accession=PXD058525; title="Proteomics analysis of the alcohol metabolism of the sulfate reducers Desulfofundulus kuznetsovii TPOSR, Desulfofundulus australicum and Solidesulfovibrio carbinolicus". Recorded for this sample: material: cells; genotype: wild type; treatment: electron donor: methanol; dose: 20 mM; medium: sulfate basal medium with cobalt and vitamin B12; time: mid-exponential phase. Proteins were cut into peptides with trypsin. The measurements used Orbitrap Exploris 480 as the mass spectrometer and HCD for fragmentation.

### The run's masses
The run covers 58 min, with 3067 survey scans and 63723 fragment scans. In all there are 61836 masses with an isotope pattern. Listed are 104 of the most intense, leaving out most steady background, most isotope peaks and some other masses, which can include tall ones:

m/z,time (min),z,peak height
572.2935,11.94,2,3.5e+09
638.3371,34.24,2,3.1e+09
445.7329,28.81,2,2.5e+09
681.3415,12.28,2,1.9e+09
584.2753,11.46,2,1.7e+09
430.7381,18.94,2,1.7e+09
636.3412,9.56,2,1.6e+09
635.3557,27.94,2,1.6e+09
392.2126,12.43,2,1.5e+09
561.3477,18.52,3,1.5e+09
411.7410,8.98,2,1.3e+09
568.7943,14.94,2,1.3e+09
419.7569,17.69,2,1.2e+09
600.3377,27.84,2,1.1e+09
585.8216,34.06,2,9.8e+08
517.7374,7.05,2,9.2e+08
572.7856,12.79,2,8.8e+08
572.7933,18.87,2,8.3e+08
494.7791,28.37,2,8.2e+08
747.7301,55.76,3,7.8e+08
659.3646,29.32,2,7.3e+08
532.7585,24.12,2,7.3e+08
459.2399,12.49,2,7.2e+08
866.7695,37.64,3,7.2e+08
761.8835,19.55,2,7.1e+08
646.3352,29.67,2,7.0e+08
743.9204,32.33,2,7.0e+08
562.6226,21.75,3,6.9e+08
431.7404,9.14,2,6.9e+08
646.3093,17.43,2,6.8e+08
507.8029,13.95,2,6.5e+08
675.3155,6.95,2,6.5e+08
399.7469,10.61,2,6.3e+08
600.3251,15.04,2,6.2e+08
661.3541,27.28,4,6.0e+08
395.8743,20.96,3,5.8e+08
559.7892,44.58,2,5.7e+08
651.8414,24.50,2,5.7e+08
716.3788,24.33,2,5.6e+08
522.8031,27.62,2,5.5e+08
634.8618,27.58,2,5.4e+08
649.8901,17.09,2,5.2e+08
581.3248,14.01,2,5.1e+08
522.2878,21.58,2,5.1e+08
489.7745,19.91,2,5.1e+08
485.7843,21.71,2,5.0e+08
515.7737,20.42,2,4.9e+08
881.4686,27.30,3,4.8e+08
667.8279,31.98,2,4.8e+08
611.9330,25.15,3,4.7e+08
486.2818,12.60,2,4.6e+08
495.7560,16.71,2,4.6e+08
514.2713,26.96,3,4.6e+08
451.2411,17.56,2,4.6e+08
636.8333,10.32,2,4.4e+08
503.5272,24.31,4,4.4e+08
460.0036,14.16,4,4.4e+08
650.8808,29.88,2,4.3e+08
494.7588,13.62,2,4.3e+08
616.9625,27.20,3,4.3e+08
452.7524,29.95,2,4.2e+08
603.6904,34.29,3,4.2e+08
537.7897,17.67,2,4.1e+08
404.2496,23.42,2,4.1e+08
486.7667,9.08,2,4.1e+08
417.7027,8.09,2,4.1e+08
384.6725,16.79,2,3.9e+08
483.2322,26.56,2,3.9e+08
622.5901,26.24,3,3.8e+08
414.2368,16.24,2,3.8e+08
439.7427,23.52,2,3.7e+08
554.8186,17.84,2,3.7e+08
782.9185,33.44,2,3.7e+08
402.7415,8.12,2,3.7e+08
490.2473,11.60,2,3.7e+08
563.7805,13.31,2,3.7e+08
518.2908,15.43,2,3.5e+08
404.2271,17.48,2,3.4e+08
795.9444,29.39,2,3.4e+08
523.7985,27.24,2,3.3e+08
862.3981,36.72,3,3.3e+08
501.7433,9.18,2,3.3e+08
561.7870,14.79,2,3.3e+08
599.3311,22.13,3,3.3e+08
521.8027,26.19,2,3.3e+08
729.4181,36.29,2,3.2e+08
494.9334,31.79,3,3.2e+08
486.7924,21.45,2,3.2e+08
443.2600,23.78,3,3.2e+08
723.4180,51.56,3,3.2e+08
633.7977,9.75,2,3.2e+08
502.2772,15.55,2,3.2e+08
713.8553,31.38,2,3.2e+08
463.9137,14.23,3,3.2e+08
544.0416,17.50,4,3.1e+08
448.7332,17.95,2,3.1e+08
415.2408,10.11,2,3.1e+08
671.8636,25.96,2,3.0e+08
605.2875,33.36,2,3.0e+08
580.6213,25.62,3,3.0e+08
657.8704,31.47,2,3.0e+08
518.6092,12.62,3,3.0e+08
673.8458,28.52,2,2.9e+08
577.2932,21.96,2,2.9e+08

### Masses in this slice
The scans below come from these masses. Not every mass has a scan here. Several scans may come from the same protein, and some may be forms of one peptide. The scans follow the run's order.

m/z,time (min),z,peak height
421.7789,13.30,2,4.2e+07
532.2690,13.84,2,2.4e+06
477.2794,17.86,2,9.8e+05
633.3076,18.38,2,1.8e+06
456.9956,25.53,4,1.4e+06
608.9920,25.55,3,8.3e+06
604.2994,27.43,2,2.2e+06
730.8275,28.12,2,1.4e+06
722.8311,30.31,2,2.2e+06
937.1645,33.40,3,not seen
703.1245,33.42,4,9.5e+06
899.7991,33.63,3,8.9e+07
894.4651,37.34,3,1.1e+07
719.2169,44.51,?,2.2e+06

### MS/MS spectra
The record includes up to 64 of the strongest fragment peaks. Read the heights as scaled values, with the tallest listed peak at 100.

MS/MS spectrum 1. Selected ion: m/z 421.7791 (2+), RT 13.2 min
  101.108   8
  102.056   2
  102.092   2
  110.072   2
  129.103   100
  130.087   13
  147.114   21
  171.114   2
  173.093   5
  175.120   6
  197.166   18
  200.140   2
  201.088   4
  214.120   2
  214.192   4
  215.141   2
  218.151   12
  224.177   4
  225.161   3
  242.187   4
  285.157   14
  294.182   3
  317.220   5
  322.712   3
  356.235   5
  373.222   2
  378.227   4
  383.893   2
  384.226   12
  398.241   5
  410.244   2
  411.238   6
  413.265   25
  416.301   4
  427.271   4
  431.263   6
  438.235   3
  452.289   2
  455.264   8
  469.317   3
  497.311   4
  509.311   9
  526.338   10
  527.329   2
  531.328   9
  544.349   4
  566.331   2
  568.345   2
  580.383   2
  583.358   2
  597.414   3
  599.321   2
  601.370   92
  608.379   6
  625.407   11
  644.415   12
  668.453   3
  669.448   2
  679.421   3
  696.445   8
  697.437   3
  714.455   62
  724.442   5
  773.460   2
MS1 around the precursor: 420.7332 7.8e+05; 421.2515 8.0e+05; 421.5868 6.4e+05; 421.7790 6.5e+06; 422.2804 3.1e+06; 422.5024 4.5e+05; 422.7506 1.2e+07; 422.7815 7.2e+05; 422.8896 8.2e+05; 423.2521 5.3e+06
Fragment assignments:
147.114,y1 +K
218.151,y2 +A
317.220,y3 +V
431.263,y4 +N
544.349,y5 +L
601.370,y6 +G
714.455,y7 +I
242.187,b2 +KI
526.338,b5 +GLN
625.407,b6 +V
696.445,b7 +A
129.103,y1-H2O
130.087,y1-NH3
200.140,y2-H2O
224.177,b2-H2O
225.161,b2-NH3
509.311,b5-NH3
608.379,b6-NH3
679.421,b7-NH3
101.108,a1
214.192,a2
597.414,a6
668.453,a7
413.265,prec-NH3^2
171.114,internal IG
214.120,internal NV
285.157,internal GLN
384.226,internal GLNV
398.241,internal IGLN
Proposed peptides:
#1 KIGLNVAK [99%]
Protein: Branched chain amino acid ABC transporter substrate-binding protein (C3Y92_10800, A0A4P6HKD2, Solidesulfovibrio carbinolicus)

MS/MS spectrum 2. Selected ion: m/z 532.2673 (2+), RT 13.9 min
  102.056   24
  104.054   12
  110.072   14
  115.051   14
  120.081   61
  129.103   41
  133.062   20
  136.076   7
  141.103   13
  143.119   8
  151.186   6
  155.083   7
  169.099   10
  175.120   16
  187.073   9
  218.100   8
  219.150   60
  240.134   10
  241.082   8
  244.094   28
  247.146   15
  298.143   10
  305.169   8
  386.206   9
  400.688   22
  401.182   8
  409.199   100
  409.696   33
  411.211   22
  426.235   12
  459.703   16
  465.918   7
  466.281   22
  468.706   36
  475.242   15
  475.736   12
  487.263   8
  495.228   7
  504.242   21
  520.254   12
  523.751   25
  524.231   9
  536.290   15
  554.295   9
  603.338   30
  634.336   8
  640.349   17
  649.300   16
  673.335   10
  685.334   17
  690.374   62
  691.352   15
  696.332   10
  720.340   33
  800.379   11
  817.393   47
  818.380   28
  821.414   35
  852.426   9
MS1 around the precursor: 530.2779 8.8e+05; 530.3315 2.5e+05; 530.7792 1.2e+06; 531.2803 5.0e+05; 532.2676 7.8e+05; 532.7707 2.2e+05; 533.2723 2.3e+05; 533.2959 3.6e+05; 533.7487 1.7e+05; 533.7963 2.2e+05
Fragment assignments:
133.062,y1 +N
520.254,y4 +KQM
649.300,y5 +E
720.340,y6 +A
817.393,y7 +P
409.199,y7^2
247.146,b2 +FV
115.051,y1-H2O
400.688,y7-NH3^2
219.150,a2
523.751,prec-NH3^2
298.143,internal PAE
386.206,internal EKQ
426.235,internal PAEK
554.295,internal PAEKQ
685.334,internal PAEKQM
102.056,imm. E
104.054,imm. M
120.081,imm. F
Proposed peptides:
#1 FVPAEKQMN [98%]
Protein: Branched chain amino acid ABC transporter substrate-binding protein (C3Y92_10800, A0A4P6HKD2, Solidesulfovibrio carbinolicus)

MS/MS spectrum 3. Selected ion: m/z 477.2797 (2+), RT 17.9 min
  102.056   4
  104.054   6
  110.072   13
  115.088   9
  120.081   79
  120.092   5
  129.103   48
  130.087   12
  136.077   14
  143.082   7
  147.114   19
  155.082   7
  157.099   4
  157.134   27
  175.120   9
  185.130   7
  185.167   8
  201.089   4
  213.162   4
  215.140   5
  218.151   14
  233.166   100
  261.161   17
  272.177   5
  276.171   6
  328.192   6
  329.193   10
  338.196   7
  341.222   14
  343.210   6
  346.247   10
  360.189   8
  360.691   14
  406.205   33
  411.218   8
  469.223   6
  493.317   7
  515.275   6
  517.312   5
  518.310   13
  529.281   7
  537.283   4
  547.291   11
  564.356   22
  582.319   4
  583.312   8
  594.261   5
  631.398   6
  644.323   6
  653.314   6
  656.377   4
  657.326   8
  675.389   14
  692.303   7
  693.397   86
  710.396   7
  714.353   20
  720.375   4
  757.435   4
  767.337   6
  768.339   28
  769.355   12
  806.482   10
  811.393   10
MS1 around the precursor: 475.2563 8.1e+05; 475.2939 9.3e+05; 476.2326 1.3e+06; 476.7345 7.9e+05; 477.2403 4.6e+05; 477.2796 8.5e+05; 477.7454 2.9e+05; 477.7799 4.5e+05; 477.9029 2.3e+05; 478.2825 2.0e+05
Fragment assignments:
147.114,y1 +K
218.151,y2 +A
346.247,y3 +K
493.317,y4 +F
564.356,y5 +A
693.397,y6 +E
806.482,y7 +I
261.161,b2 +FI
129.103,y1-H2O
130.087,y1-NH3
675.389,y6-H2O
338.196,y6-H2O^2
233.166,a2
201.089,internal EA
276.171,internal FK
102.056,imm. E
120.081,imm. F
Proposed peptides:
#1 FIEAFKAK [99%]
Protein: Branched chain amino acid ABC transporter substrate-binding protein (C3Y92_10800, A0A4P6HKD2, Solidesulfovibrio carbinolicus)

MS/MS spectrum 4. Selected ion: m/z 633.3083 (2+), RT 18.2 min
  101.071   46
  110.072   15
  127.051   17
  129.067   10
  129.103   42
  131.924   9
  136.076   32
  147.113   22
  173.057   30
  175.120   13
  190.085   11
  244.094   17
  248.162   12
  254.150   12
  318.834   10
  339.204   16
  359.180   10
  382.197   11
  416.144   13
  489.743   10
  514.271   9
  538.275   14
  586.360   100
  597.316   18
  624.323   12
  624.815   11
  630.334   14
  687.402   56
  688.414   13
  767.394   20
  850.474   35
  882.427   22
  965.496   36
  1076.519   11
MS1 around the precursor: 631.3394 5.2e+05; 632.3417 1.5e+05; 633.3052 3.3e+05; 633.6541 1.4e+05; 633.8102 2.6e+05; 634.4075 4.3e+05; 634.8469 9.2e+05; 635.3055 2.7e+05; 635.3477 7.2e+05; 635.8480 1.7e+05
Fragment assignments:
147.113,y1 +K
248.162,y2 +T
586.360,y5 +PQL
687.402,y6 +T
850.474,y7 +Y
965.496,y8 +D
173.057,b2 +GD
416.144,b4 +QD
129.103,y1-H2O
1076.519,y9-NH3
538.275,y9-H2O^2
244.094,internal DQ
339.204,internal PQL
101.071,imm. Q
136.076,imm. Y
Proposed peptides:
#1 GDQDYTPQLTK [99%]
Protein: Branched chain amino acid ABC transporter substrate-binding protein (C3Y92_10800, A0A4P6HKD2, Solidesulfovibrio carbinolicus)

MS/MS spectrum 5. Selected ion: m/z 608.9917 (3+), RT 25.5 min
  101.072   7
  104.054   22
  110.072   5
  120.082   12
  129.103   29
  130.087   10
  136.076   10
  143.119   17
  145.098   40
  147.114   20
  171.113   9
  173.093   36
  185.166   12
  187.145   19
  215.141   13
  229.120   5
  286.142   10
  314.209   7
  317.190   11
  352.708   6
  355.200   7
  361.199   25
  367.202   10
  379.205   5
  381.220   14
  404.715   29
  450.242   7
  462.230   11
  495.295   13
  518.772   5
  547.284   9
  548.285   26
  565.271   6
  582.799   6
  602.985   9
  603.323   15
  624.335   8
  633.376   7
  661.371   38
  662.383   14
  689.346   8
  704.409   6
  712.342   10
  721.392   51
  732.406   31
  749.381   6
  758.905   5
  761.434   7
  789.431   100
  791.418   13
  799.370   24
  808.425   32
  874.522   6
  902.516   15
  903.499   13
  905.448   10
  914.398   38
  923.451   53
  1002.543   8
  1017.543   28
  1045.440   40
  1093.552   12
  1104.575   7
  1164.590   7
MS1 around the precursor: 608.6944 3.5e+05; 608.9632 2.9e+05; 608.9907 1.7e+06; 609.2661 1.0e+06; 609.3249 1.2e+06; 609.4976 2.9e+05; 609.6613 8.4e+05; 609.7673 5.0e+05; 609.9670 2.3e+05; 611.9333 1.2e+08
Fragment assignments:
147.114,y1 +K
367.202,y3 +GY
495.295,y4 +K
624.335,y5 +E
721.392,y6 +P
361.199,y6^2
808.425,y7 +S
404.715,y7^2
923.451,y8 +D
462.230,y8^2
518.772,y9^2 +L
1093.552,y10 +G
547.284,y10^2
1164.590,y11 +A
582.799,y11^2
548.285,b4
661.371,b5 +L
732.406,b6 +A
789.431,b7 +G
902.516,b8 +L
1017.543,b9 +D
1104.575,b10 +S
129.103,y1-H2O
130.087,y1-NH3
905.448,y8-H2O
633.376,a5
704.409,a6
761.434,a7
874.522,a8
602.985,prec-H2O^3
143.119,internal GL-CO
171.113,internal GL
229.120,internal LD
286.142,internal GLD
355.200,internal PEK
136.076,imm. Y
603.323,prec-H2O^3+i
Proposed peptides:
#1 IRDYLAGLDSPEKGYK [99%]
Protein: Branched chain amino acid ABC transporter substrate-binding protein (C3Y92_10800, A0A4P6HKD2, Solidesulfovibrio carbinolicus)
Likely interfering peptide: TAMDSFDATMK/2 at m/z 609.27, with b2 173.093, y3 379.205, y4 450.242, y5 565.271, y6 712.342, y7 799.370, y8 914.398, y9 1045.440

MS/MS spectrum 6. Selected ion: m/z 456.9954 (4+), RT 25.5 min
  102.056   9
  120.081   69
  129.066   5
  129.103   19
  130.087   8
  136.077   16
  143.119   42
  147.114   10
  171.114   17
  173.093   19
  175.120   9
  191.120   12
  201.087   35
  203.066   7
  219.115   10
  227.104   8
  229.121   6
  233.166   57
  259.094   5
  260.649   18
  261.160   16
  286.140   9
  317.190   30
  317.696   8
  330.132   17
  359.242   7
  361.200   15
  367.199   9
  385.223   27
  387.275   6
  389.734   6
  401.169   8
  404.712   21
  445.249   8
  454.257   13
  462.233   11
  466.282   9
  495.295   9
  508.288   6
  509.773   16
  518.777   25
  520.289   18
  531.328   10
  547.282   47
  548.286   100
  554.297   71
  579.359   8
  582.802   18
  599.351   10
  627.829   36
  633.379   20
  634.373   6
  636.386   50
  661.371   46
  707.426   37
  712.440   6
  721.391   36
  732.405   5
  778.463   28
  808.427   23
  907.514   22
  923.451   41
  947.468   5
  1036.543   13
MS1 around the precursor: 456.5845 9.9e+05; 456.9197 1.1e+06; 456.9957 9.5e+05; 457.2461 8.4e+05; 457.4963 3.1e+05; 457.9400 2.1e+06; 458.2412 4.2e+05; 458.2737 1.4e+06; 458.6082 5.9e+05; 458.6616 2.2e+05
The same neutral mass as scan 5, at another charge and at about the same time. Shared peaks include that scan's y6^2, y7, y7^2, y8, y8^2, y9^2, y10^2 and y11^2.
Fragment assignments:
147.114,y1 +K
367.199,y3 +GY
495.295,y4 +K
721.391,y6 +PE
361.200,y6^2
808.427,y7 +S
404.712,y7^2
923.451,y8 +D
462.233,y8^2
1036.543,y9 +L
518.777,y9^2
547.282,y10^2 +G
582.802,y11^2 +A
385.223,b3 +IRD
548.286,b4 +Y
661.371,b5 +L
732.405,b6 +A
129.103,y1-H2O
130.087,y1-NH3
509.773,y9-H2O^2
520.289,a4
633.379,a5
286.140,internal GLD
102.056,imm. E
136.077,imm. Y
Proposed peptides:
#1 IRDYLAGLDSPEKGYK [99%]
Protein: Branched chain amino acid ABC transporter substrate-binding protein (C3Y92_10800, A0A4P6HKD2, Solidesulfovibrio carbinolicus)
Likely interfering peptide: LFAEEAAGLYRK/3 at m/z 456.59, with b2 261.160, y3 466.282, y5 636.386, y6 707.426, y7 778.463

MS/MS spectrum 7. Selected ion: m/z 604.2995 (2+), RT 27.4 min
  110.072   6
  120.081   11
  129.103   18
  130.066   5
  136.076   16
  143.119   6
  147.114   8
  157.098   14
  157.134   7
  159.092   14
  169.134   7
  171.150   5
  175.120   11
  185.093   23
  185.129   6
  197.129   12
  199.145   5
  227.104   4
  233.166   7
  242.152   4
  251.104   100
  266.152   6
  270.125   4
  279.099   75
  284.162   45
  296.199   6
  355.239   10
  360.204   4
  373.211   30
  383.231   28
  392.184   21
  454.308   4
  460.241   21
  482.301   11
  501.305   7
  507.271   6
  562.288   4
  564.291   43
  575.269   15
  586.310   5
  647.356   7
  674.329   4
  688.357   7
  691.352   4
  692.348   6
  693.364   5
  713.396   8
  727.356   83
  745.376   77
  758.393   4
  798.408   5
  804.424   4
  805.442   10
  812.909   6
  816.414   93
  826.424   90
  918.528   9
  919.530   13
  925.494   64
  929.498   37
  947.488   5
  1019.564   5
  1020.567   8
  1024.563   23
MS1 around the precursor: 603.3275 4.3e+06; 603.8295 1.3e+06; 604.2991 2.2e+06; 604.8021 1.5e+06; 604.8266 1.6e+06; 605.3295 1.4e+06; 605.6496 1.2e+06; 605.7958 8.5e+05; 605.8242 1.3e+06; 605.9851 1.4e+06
Fragment assignments:
147.114,y1 +K
373.211,y3 +PE
460.241,y4 +S
575.269,y5 +D
688.357,y6 +L
745.376,y7 +G
816.414,y8 +A
929.498,y9 +L
279.099,b2 +DY
392.184,b3 +L
129.103,y1-H2O
798.408,y8-H2O
251.104,a2
157.098,internal SP-CO
157.134,internal LA-CO
185.093,internal SP
185.129,internal LA
227.104,internal PE
242.152,internal LAG
136.076,imm. Y
Proposed peptides:
#1 DYLAGLDSPEK [99%]
Protein: Branched chain amino acid ABC transporter substrate-binding protein (C3Y92_10800, A0A4P6HKD2, Solidesulfovibrio carbinolicus)

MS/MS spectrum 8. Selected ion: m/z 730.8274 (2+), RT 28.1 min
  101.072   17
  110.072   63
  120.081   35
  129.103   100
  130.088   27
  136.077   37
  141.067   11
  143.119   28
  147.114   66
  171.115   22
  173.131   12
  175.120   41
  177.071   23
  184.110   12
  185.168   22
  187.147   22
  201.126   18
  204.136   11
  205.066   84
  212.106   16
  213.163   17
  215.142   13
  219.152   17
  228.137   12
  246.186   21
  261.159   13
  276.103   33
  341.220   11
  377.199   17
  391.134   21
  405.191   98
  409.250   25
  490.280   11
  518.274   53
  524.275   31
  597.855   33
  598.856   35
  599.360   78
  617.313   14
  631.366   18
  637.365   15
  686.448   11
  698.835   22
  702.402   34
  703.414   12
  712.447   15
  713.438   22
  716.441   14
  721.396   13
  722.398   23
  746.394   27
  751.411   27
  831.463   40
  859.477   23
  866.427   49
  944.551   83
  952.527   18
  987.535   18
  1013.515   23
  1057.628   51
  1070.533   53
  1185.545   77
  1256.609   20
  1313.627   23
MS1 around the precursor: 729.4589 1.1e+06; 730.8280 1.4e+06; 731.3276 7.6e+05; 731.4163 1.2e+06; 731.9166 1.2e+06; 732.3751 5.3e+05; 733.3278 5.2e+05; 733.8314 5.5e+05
Fragment assignments:
147.114,y1 +K
246.186,y2 +V
409.250,y3 +Y
524.275,y4 +D
637.365,y5 +L
751.411,y6 +N
866.427,y7 +D
1013.515,y8 +F
1070.533,y9 +G
1185.545,y10 +D
1256.609,y11 +A
1313.627,y12 +G
205.066,b2 +M[+15.9949]G
276.103,b3 +A
391.134,b4 +D
129.103,y1-H2O
130.088,y1-NH3
141.067,b2-CH4SO
212.106,b3-CH4SO
177.071,a2
698.835,prec-CH4SO^2
120.081,imm. F
136.077,imm. Y
Proposed peptides:
#1 M[+15.9949]GADGFDNLDYVK [99%]
Protein: Branched chain amino acid ABC transporter substrate-binding protein (C3Y92_10800, A0A4P6HKD2, Solidesulfovibrio carbinolicus)

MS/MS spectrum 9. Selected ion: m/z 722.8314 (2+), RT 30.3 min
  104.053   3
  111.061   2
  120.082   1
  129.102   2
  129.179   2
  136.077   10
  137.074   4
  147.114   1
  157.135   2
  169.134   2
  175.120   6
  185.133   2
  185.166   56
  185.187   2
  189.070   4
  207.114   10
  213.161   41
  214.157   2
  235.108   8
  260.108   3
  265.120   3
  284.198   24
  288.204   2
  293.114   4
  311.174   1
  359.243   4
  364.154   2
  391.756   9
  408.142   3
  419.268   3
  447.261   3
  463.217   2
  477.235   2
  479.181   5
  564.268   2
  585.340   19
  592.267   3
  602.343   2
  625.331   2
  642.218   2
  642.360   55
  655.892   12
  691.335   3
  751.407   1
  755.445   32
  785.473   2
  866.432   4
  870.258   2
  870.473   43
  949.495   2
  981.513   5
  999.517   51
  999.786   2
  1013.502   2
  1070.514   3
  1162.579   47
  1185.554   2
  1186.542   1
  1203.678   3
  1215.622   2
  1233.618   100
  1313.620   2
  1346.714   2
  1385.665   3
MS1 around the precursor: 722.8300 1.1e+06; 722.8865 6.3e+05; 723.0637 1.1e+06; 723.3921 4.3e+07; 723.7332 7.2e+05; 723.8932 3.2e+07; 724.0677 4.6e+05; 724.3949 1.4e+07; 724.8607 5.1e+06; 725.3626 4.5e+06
Compared with scan 8, this peptide measures about 15.99 Da lighter. The peaks in common include that scan's y1, y6, y7, y8, y9, y10 and y12. Moved by the same mass: scan 8's b2 to 189.070, b3 to 260.108.
Fragment assignments:
147.114,y1 +K
751.407,y6
866.432,y7 +D
1013.502,y8 +F
1070.514,y9 +G
1185.554,y10 +D
1313.620,y12 +GA
189.070,b2 +MG
260.108,b3 +A
129.102,y1-H2O
104.053,imm. M
120.082,imm. F
136.077,imm. Y
Proposed peptides:
#1 MGADGFDNLDYVK [90%]
Protein: Branched chain amino acid ABC transporter substrate-binding protein (C3Y92_10800, A0A4P6HKD2, Solidesulfovibrio carbinolicus)
Likely interfering peptide: VIAYEDLGPEAIR/2 at m/z 723.39, with y1 175.120, b2 213.161, b3 284.198, y2 288.204, y3 359.243, b4 447.261, y5 585.340, y6 642.360, b6 691.335, y7 755.445, y8 870.473, y9 999.517, y10 1162.579, y11 1233.618, y12 1346.714

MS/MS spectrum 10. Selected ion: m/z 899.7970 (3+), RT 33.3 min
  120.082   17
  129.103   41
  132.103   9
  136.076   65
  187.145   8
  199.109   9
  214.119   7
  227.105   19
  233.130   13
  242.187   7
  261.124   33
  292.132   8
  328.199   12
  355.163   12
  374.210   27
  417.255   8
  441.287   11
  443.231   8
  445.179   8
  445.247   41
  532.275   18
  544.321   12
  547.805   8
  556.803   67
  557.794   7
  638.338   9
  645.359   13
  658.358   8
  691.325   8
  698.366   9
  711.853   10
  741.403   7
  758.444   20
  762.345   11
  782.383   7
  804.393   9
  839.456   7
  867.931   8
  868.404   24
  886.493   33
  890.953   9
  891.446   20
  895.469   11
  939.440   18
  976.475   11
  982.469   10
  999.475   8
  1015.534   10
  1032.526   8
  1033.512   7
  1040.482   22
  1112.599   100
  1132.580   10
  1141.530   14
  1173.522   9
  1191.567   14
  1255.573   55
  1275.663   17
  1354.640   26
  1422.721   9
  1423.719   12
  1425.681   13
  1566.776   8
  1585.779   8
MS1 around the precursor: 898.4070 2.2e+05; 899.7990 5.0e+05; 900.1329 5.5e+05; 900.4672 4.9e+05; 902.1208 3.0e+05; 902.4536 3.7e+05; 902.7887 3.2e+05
Fragment assignments:
532.275,y5
645.359,y6 +I
758.444,y7 +L
886.493,y9 +GA
1112.599,y11 +PE
556.803,y11^2
1275.663,y12 +Y
638.338,y12^2
1566.776,y15 +AGY
242.187,b2 +LK
441.287,b5 +GAA
443.231,b9^2
1032.526,b10 +F
1422.721,b14
711.853,b14^2
1585.779,b15 +Y
129.103,y1-H2O
328.199,y3-H2O
1191.567,y23-NH3^2
199.109,internal PE-CO
227.105,internal PE
233.130,internal YP-CO
261.124,internal YP
292.132,internal AGY
355.163,internal PEGA
445.179,internal PEAM[+15.9949]
120.082,imm. F
136.076,imm. Y
1423.719,b14+i
Proposed peptides:
#1 LKGAAPEAM[+15.9949]FVAGYYPEGALIADQAK [90%]
Protein: Branched chain amino acid ABC transporter substrate-binding protein (C3Y92_10800, A0A4P6HKD2, Solidesulfovibrio carbinolicus)

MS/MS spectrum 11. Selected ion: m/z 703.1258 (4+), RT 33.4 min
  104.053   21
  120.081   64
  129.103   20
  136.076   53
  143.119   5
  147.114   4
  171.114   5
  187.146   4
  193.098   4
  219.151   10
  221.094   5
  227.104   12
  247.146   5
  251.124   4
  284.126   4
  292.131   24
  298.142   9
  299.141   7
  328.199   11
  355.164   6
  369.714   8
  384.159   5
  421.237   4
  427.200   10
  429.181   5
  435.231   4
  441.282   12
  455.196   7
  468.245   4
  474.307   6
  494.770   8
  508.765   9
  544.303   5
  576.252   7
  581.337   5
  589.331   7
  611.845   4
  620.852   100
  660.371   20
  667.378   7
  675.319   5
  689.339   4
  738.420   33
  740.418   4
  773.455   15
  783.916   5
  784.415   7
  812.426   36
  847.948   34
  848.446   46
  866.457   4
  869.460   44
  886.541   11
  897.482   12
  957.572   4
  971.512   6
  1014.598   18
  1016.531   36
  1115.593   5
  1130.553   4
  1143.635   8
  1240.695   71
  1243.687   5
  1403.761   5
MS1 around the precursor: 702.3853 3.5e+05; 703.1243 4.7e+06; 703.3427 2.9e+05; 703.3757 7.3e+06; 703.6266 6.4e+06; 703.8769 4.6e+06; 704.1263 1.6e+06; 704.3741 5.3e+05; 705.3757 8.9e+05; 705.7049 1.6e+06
Fragment assignments:
147.114,y1 +K
474.307,y4 +QAK
589.331,y5 +D
660.371,y6 +A
773.455,y7 +I
886.541,y8 +L
957.572,y9 +A
1014.598,y10 +G
1143.635,y11 +E
1240.695,y12 +P
620.852,y12^2
1403.761,y13 +Y
783.916,y14^2 +Y
812.426,y15^2 +G
847.948,y16^2 +A
897.482,y17^2 +V
441.282,b5
667.378,b7 +PE
738.420,b8 +A
369.714,b8^2
869.460,b9 +M
435.231,b9^2
1016.531,b10 +F
508.765,b10^2
1115.593,b11 +V
129.103,y1-H2O
611.845,y12-H2O^2
143.119,internal VA-CO
171.114,internal VA
193.098,internal GY-CO
219.151,internal FV-CO
221.094,internal GY
227.104,internal PE
247.146,internal FV
284.126,internal PEG
292.131,internal AGY
298.142,internal APE
328.199,internal QAK
355.164,internal PEGA
384.159,internal GYY
429.181,internal PEAM
455.196,internal AGYY
468.245,internal PEGAL
576.252,internal PEAMF
675.319,internal PEAMFV
104.053,imm. M
120.081,imm. F
136.076,imm. Y
784.415,y14^2+i
848.446,y16^2+i
Proposed peptides:
#1 LKGAAPEAMFVAGYYPEGALIADQAKK [99%]
Protein: Branched chain amino acid ABC transporter substrate-binding protein (C3Y92_10800, A0A4P6HKD2, Solidesulfovibrio carbinolicus)

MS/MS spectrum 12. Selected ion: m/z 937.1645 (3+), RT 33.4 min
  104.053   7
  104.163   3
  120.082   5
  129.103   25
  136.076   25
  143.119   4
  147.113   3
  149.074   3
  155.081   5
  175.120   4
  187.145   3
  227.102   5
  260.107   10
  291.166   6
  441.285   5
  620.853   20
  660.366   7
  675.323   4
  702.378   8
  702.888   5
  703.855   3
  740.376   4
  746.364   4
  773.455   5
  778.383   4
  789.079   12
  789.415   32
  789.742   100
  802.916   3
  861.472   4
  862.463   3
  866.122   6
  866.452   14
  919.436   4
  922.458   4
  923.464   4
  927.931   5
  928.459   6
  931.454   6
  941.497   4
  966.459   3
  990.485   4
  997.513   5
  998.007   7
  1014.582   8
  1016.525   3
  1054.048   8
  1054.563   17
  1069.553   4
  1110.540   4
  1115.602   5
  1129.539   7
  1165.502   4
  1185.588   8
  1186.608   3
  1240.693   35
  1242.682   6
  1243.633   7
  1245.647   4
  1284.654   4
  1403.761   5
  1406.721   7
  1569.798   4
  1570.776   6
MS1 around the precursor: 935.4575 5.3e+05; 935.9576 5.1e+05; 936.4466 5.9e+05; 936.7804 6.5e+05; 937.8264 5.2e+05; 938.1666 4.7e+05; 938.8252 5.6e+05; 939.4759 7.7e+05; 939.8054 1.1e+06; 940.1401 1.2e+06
Same neutral mass as scan 11, in a different charge state and at about the same time. The peaks in common include scan 11's b11, y1, y6, y7, y10, y12, y12^2 and y13.
Fragment assignments:
147.113,y1 +K
660.366,y6
773.455,y7 +I
1014.582,y10 +GAL
1240.693,y12 +PE
620.853,y12^2
1403.761,y13 +Y
702.378,y13^2
1284.654,y25^2
441.285,b5
1016.525,b10
1115.602,b11 +V
1186.608,b12 +A
1243.633,b13 +G
1406.721,b14 +Y
703.855,b14^2
1569.798,b15 +Y
129.103,y1-H2O
675.323,internal PEAMFV
104.053,imm. M
120.082,imm. F
136.076,imm. Y
Proposed peptides:
#1 LKGAAPEAMFVAGYYPEGALIADQAKK [90%]
Protein: Branched chain amino acid ABC transporter substrate-binding protein (C3Y92_10800, A0A4P6HKD2, Solidesulfovibrio carbinolicus)

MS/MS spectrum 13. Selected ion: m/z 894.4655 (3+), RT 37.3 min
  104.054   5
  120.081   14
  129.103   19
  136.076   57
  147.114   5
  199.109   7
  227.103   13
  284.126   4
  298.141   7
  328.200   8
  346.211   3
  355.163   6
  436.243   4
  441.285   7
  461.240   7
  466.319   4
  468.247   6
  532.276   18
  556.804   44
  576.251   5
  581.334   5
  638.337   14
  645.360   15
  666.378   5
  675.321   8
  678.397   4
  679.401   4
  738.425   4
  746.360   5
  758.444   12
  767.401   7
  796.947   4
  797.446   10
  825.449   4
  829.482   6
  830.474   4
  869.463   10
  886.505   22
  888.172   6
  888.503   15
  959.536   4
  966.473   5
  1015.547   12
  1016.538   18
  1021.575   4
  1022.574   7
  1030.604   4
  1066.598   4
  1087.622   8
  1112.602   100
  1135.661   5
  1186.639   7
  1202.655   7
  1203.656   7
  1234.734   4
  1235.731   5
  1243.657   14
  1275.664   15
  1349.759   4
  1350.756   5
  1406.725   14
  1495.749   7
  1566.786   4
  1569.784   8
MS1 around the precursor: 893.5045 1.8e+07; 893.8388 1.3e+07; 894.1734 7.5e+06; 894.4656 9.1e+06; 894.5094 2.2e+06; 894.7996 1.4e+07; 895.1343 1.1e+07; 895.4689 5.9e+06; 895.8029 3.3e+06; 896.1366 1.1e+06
Compared with scan 10, the neutral mass is about 15.99 Da lighter. Recurring here: scan 10's y6, y7, y9, y11, y11^2, y12, y12^2 and y15. Shifted by that mass: scan 10's b10 to 1016.538, b14 to 1406.725, b15 to 1569.784.
Fragment assignments:
147.114,y1 +K
346.211,y3 +QA
461.240,y4 +D
532.276,y5 +A
645.360,y6 +I
758.444,y7 +L
829.482,y8 +A
886.505,y9 +G
1015.547,y10 +E
1112.602,y11 +P
556.804,y11^2
1275.664,y12 +Y
638.337,y12^2
1495.749,y14 +GY
1566.786,y15 +A
441.285,b5
738.425,b8 +PEA
869.463,b9 +M
1016.538,b10 +F
1186.639,b12 +VA
1243.657,b13 +G
1406.725,b14 +Y
1569.784,b15 +Y
129.103,y1-H2O
328.200,y3-H2O
199.109,internal PE-CO
227.103,internal PE
284.126,internal PEG
298.141,internal APE
355.163,internal PEGA
468.247,internal PEGAL
576.251,internal PEAMF
581.334,internal PEGALI
675.321,internal PEAMFV
104.054,imm. M
120.081,imm. F
136.076,imm. Y
Proposed peptides:
#1 LKGAAPEAMFVAGYYPEGALIADQAK [99%]
Protein: Branched chain amino acid ABC transporter substrate-binding protein (C3Y92_10800, A0A4P6HKD2, Solidesulfovibrio carbinolicus)

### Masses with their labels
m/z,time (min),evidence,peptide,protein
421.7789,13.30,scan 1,KIGLNVAK,Branched chain amino acid ABC transporter substrate-binding protein (A0A4P6HKD2)
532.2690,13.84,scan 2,FVPAEKQMN,Branched chain amino acid ABC transporter substrate-binding protein (A0A4P6HKD2)
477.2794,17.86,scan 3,FIEAFKAK,Branched chain amino acid ABC transporter substrate-binding protein (A0A4P6HKD2)
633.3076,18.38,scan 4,GDQDYTPQLTK,Branched chain amino acid ABC transporter substrate-binding protein (A0A4P6HKD2)
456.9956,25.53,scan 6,IRDYLAGLDSPEKGYK,Branched chain amino acid ABC transporter substrate-binding protein (A0A4P6HKD2)
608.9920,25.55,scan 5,IRDYLAGLDSPEKGYK,Branched chain amino acid ABC transporter substrate-binding protein (A0A4P6HKD2)
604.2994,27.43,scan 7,DYLAGLDSPEK,Branched chain amino acid ABC transporter substrate-binding protein (A0A4P6HKD2)
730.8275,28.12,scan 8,M[+15.9949]GADGFDNLDYVK,Branched chain amino acid ABC transporter substrate-binding protein (A0A4P6HKD2)
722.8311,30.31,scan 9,MGADGFDNLDYVK,Branched chain amino acid ABC transporter substrate-binding protein (A0A4P6HKD2)
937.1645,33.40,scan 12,LKGAAPEAMFVAGYYPEGALIADQAKK,Branched chain amino acid ABC transporter substrate-binding protein (A0A4P6HKD2)
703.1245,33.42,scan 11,LKGAAPEAMFVAGYYPEGALIADQAKK,Branched chain amino acid ABC transporter substrate-binding protein (A0A4P6HKD2)
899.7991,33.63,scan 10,LKGAAPEAM[+15.9949]FVAGYYPEGALIADQAK,Branched chain amino acid ABC transporter substrate-binding protein (A0A4P6HKD2)
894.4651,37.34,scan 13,LKGAAPEAMFVAGYYPEGALIADQAK,Branched chain amino acid ABC transporter substrate-binding protein (A0A4P6HKD2)
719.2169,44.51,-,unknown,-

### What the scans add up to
- Scans 1, 2, 3, 4, 5, 6, 7, 8, 9, 10, 11, 12 and 13: 9 peptides of Branched chain amino acid ABC transporter substrate-binding protein (C3Y92_10800, A0A4P6HKD2, Solidesulfovibrio carbinolicus). These scans cover residues 213-270, 297-304, 337-352 and 380-388 of its 388 residues.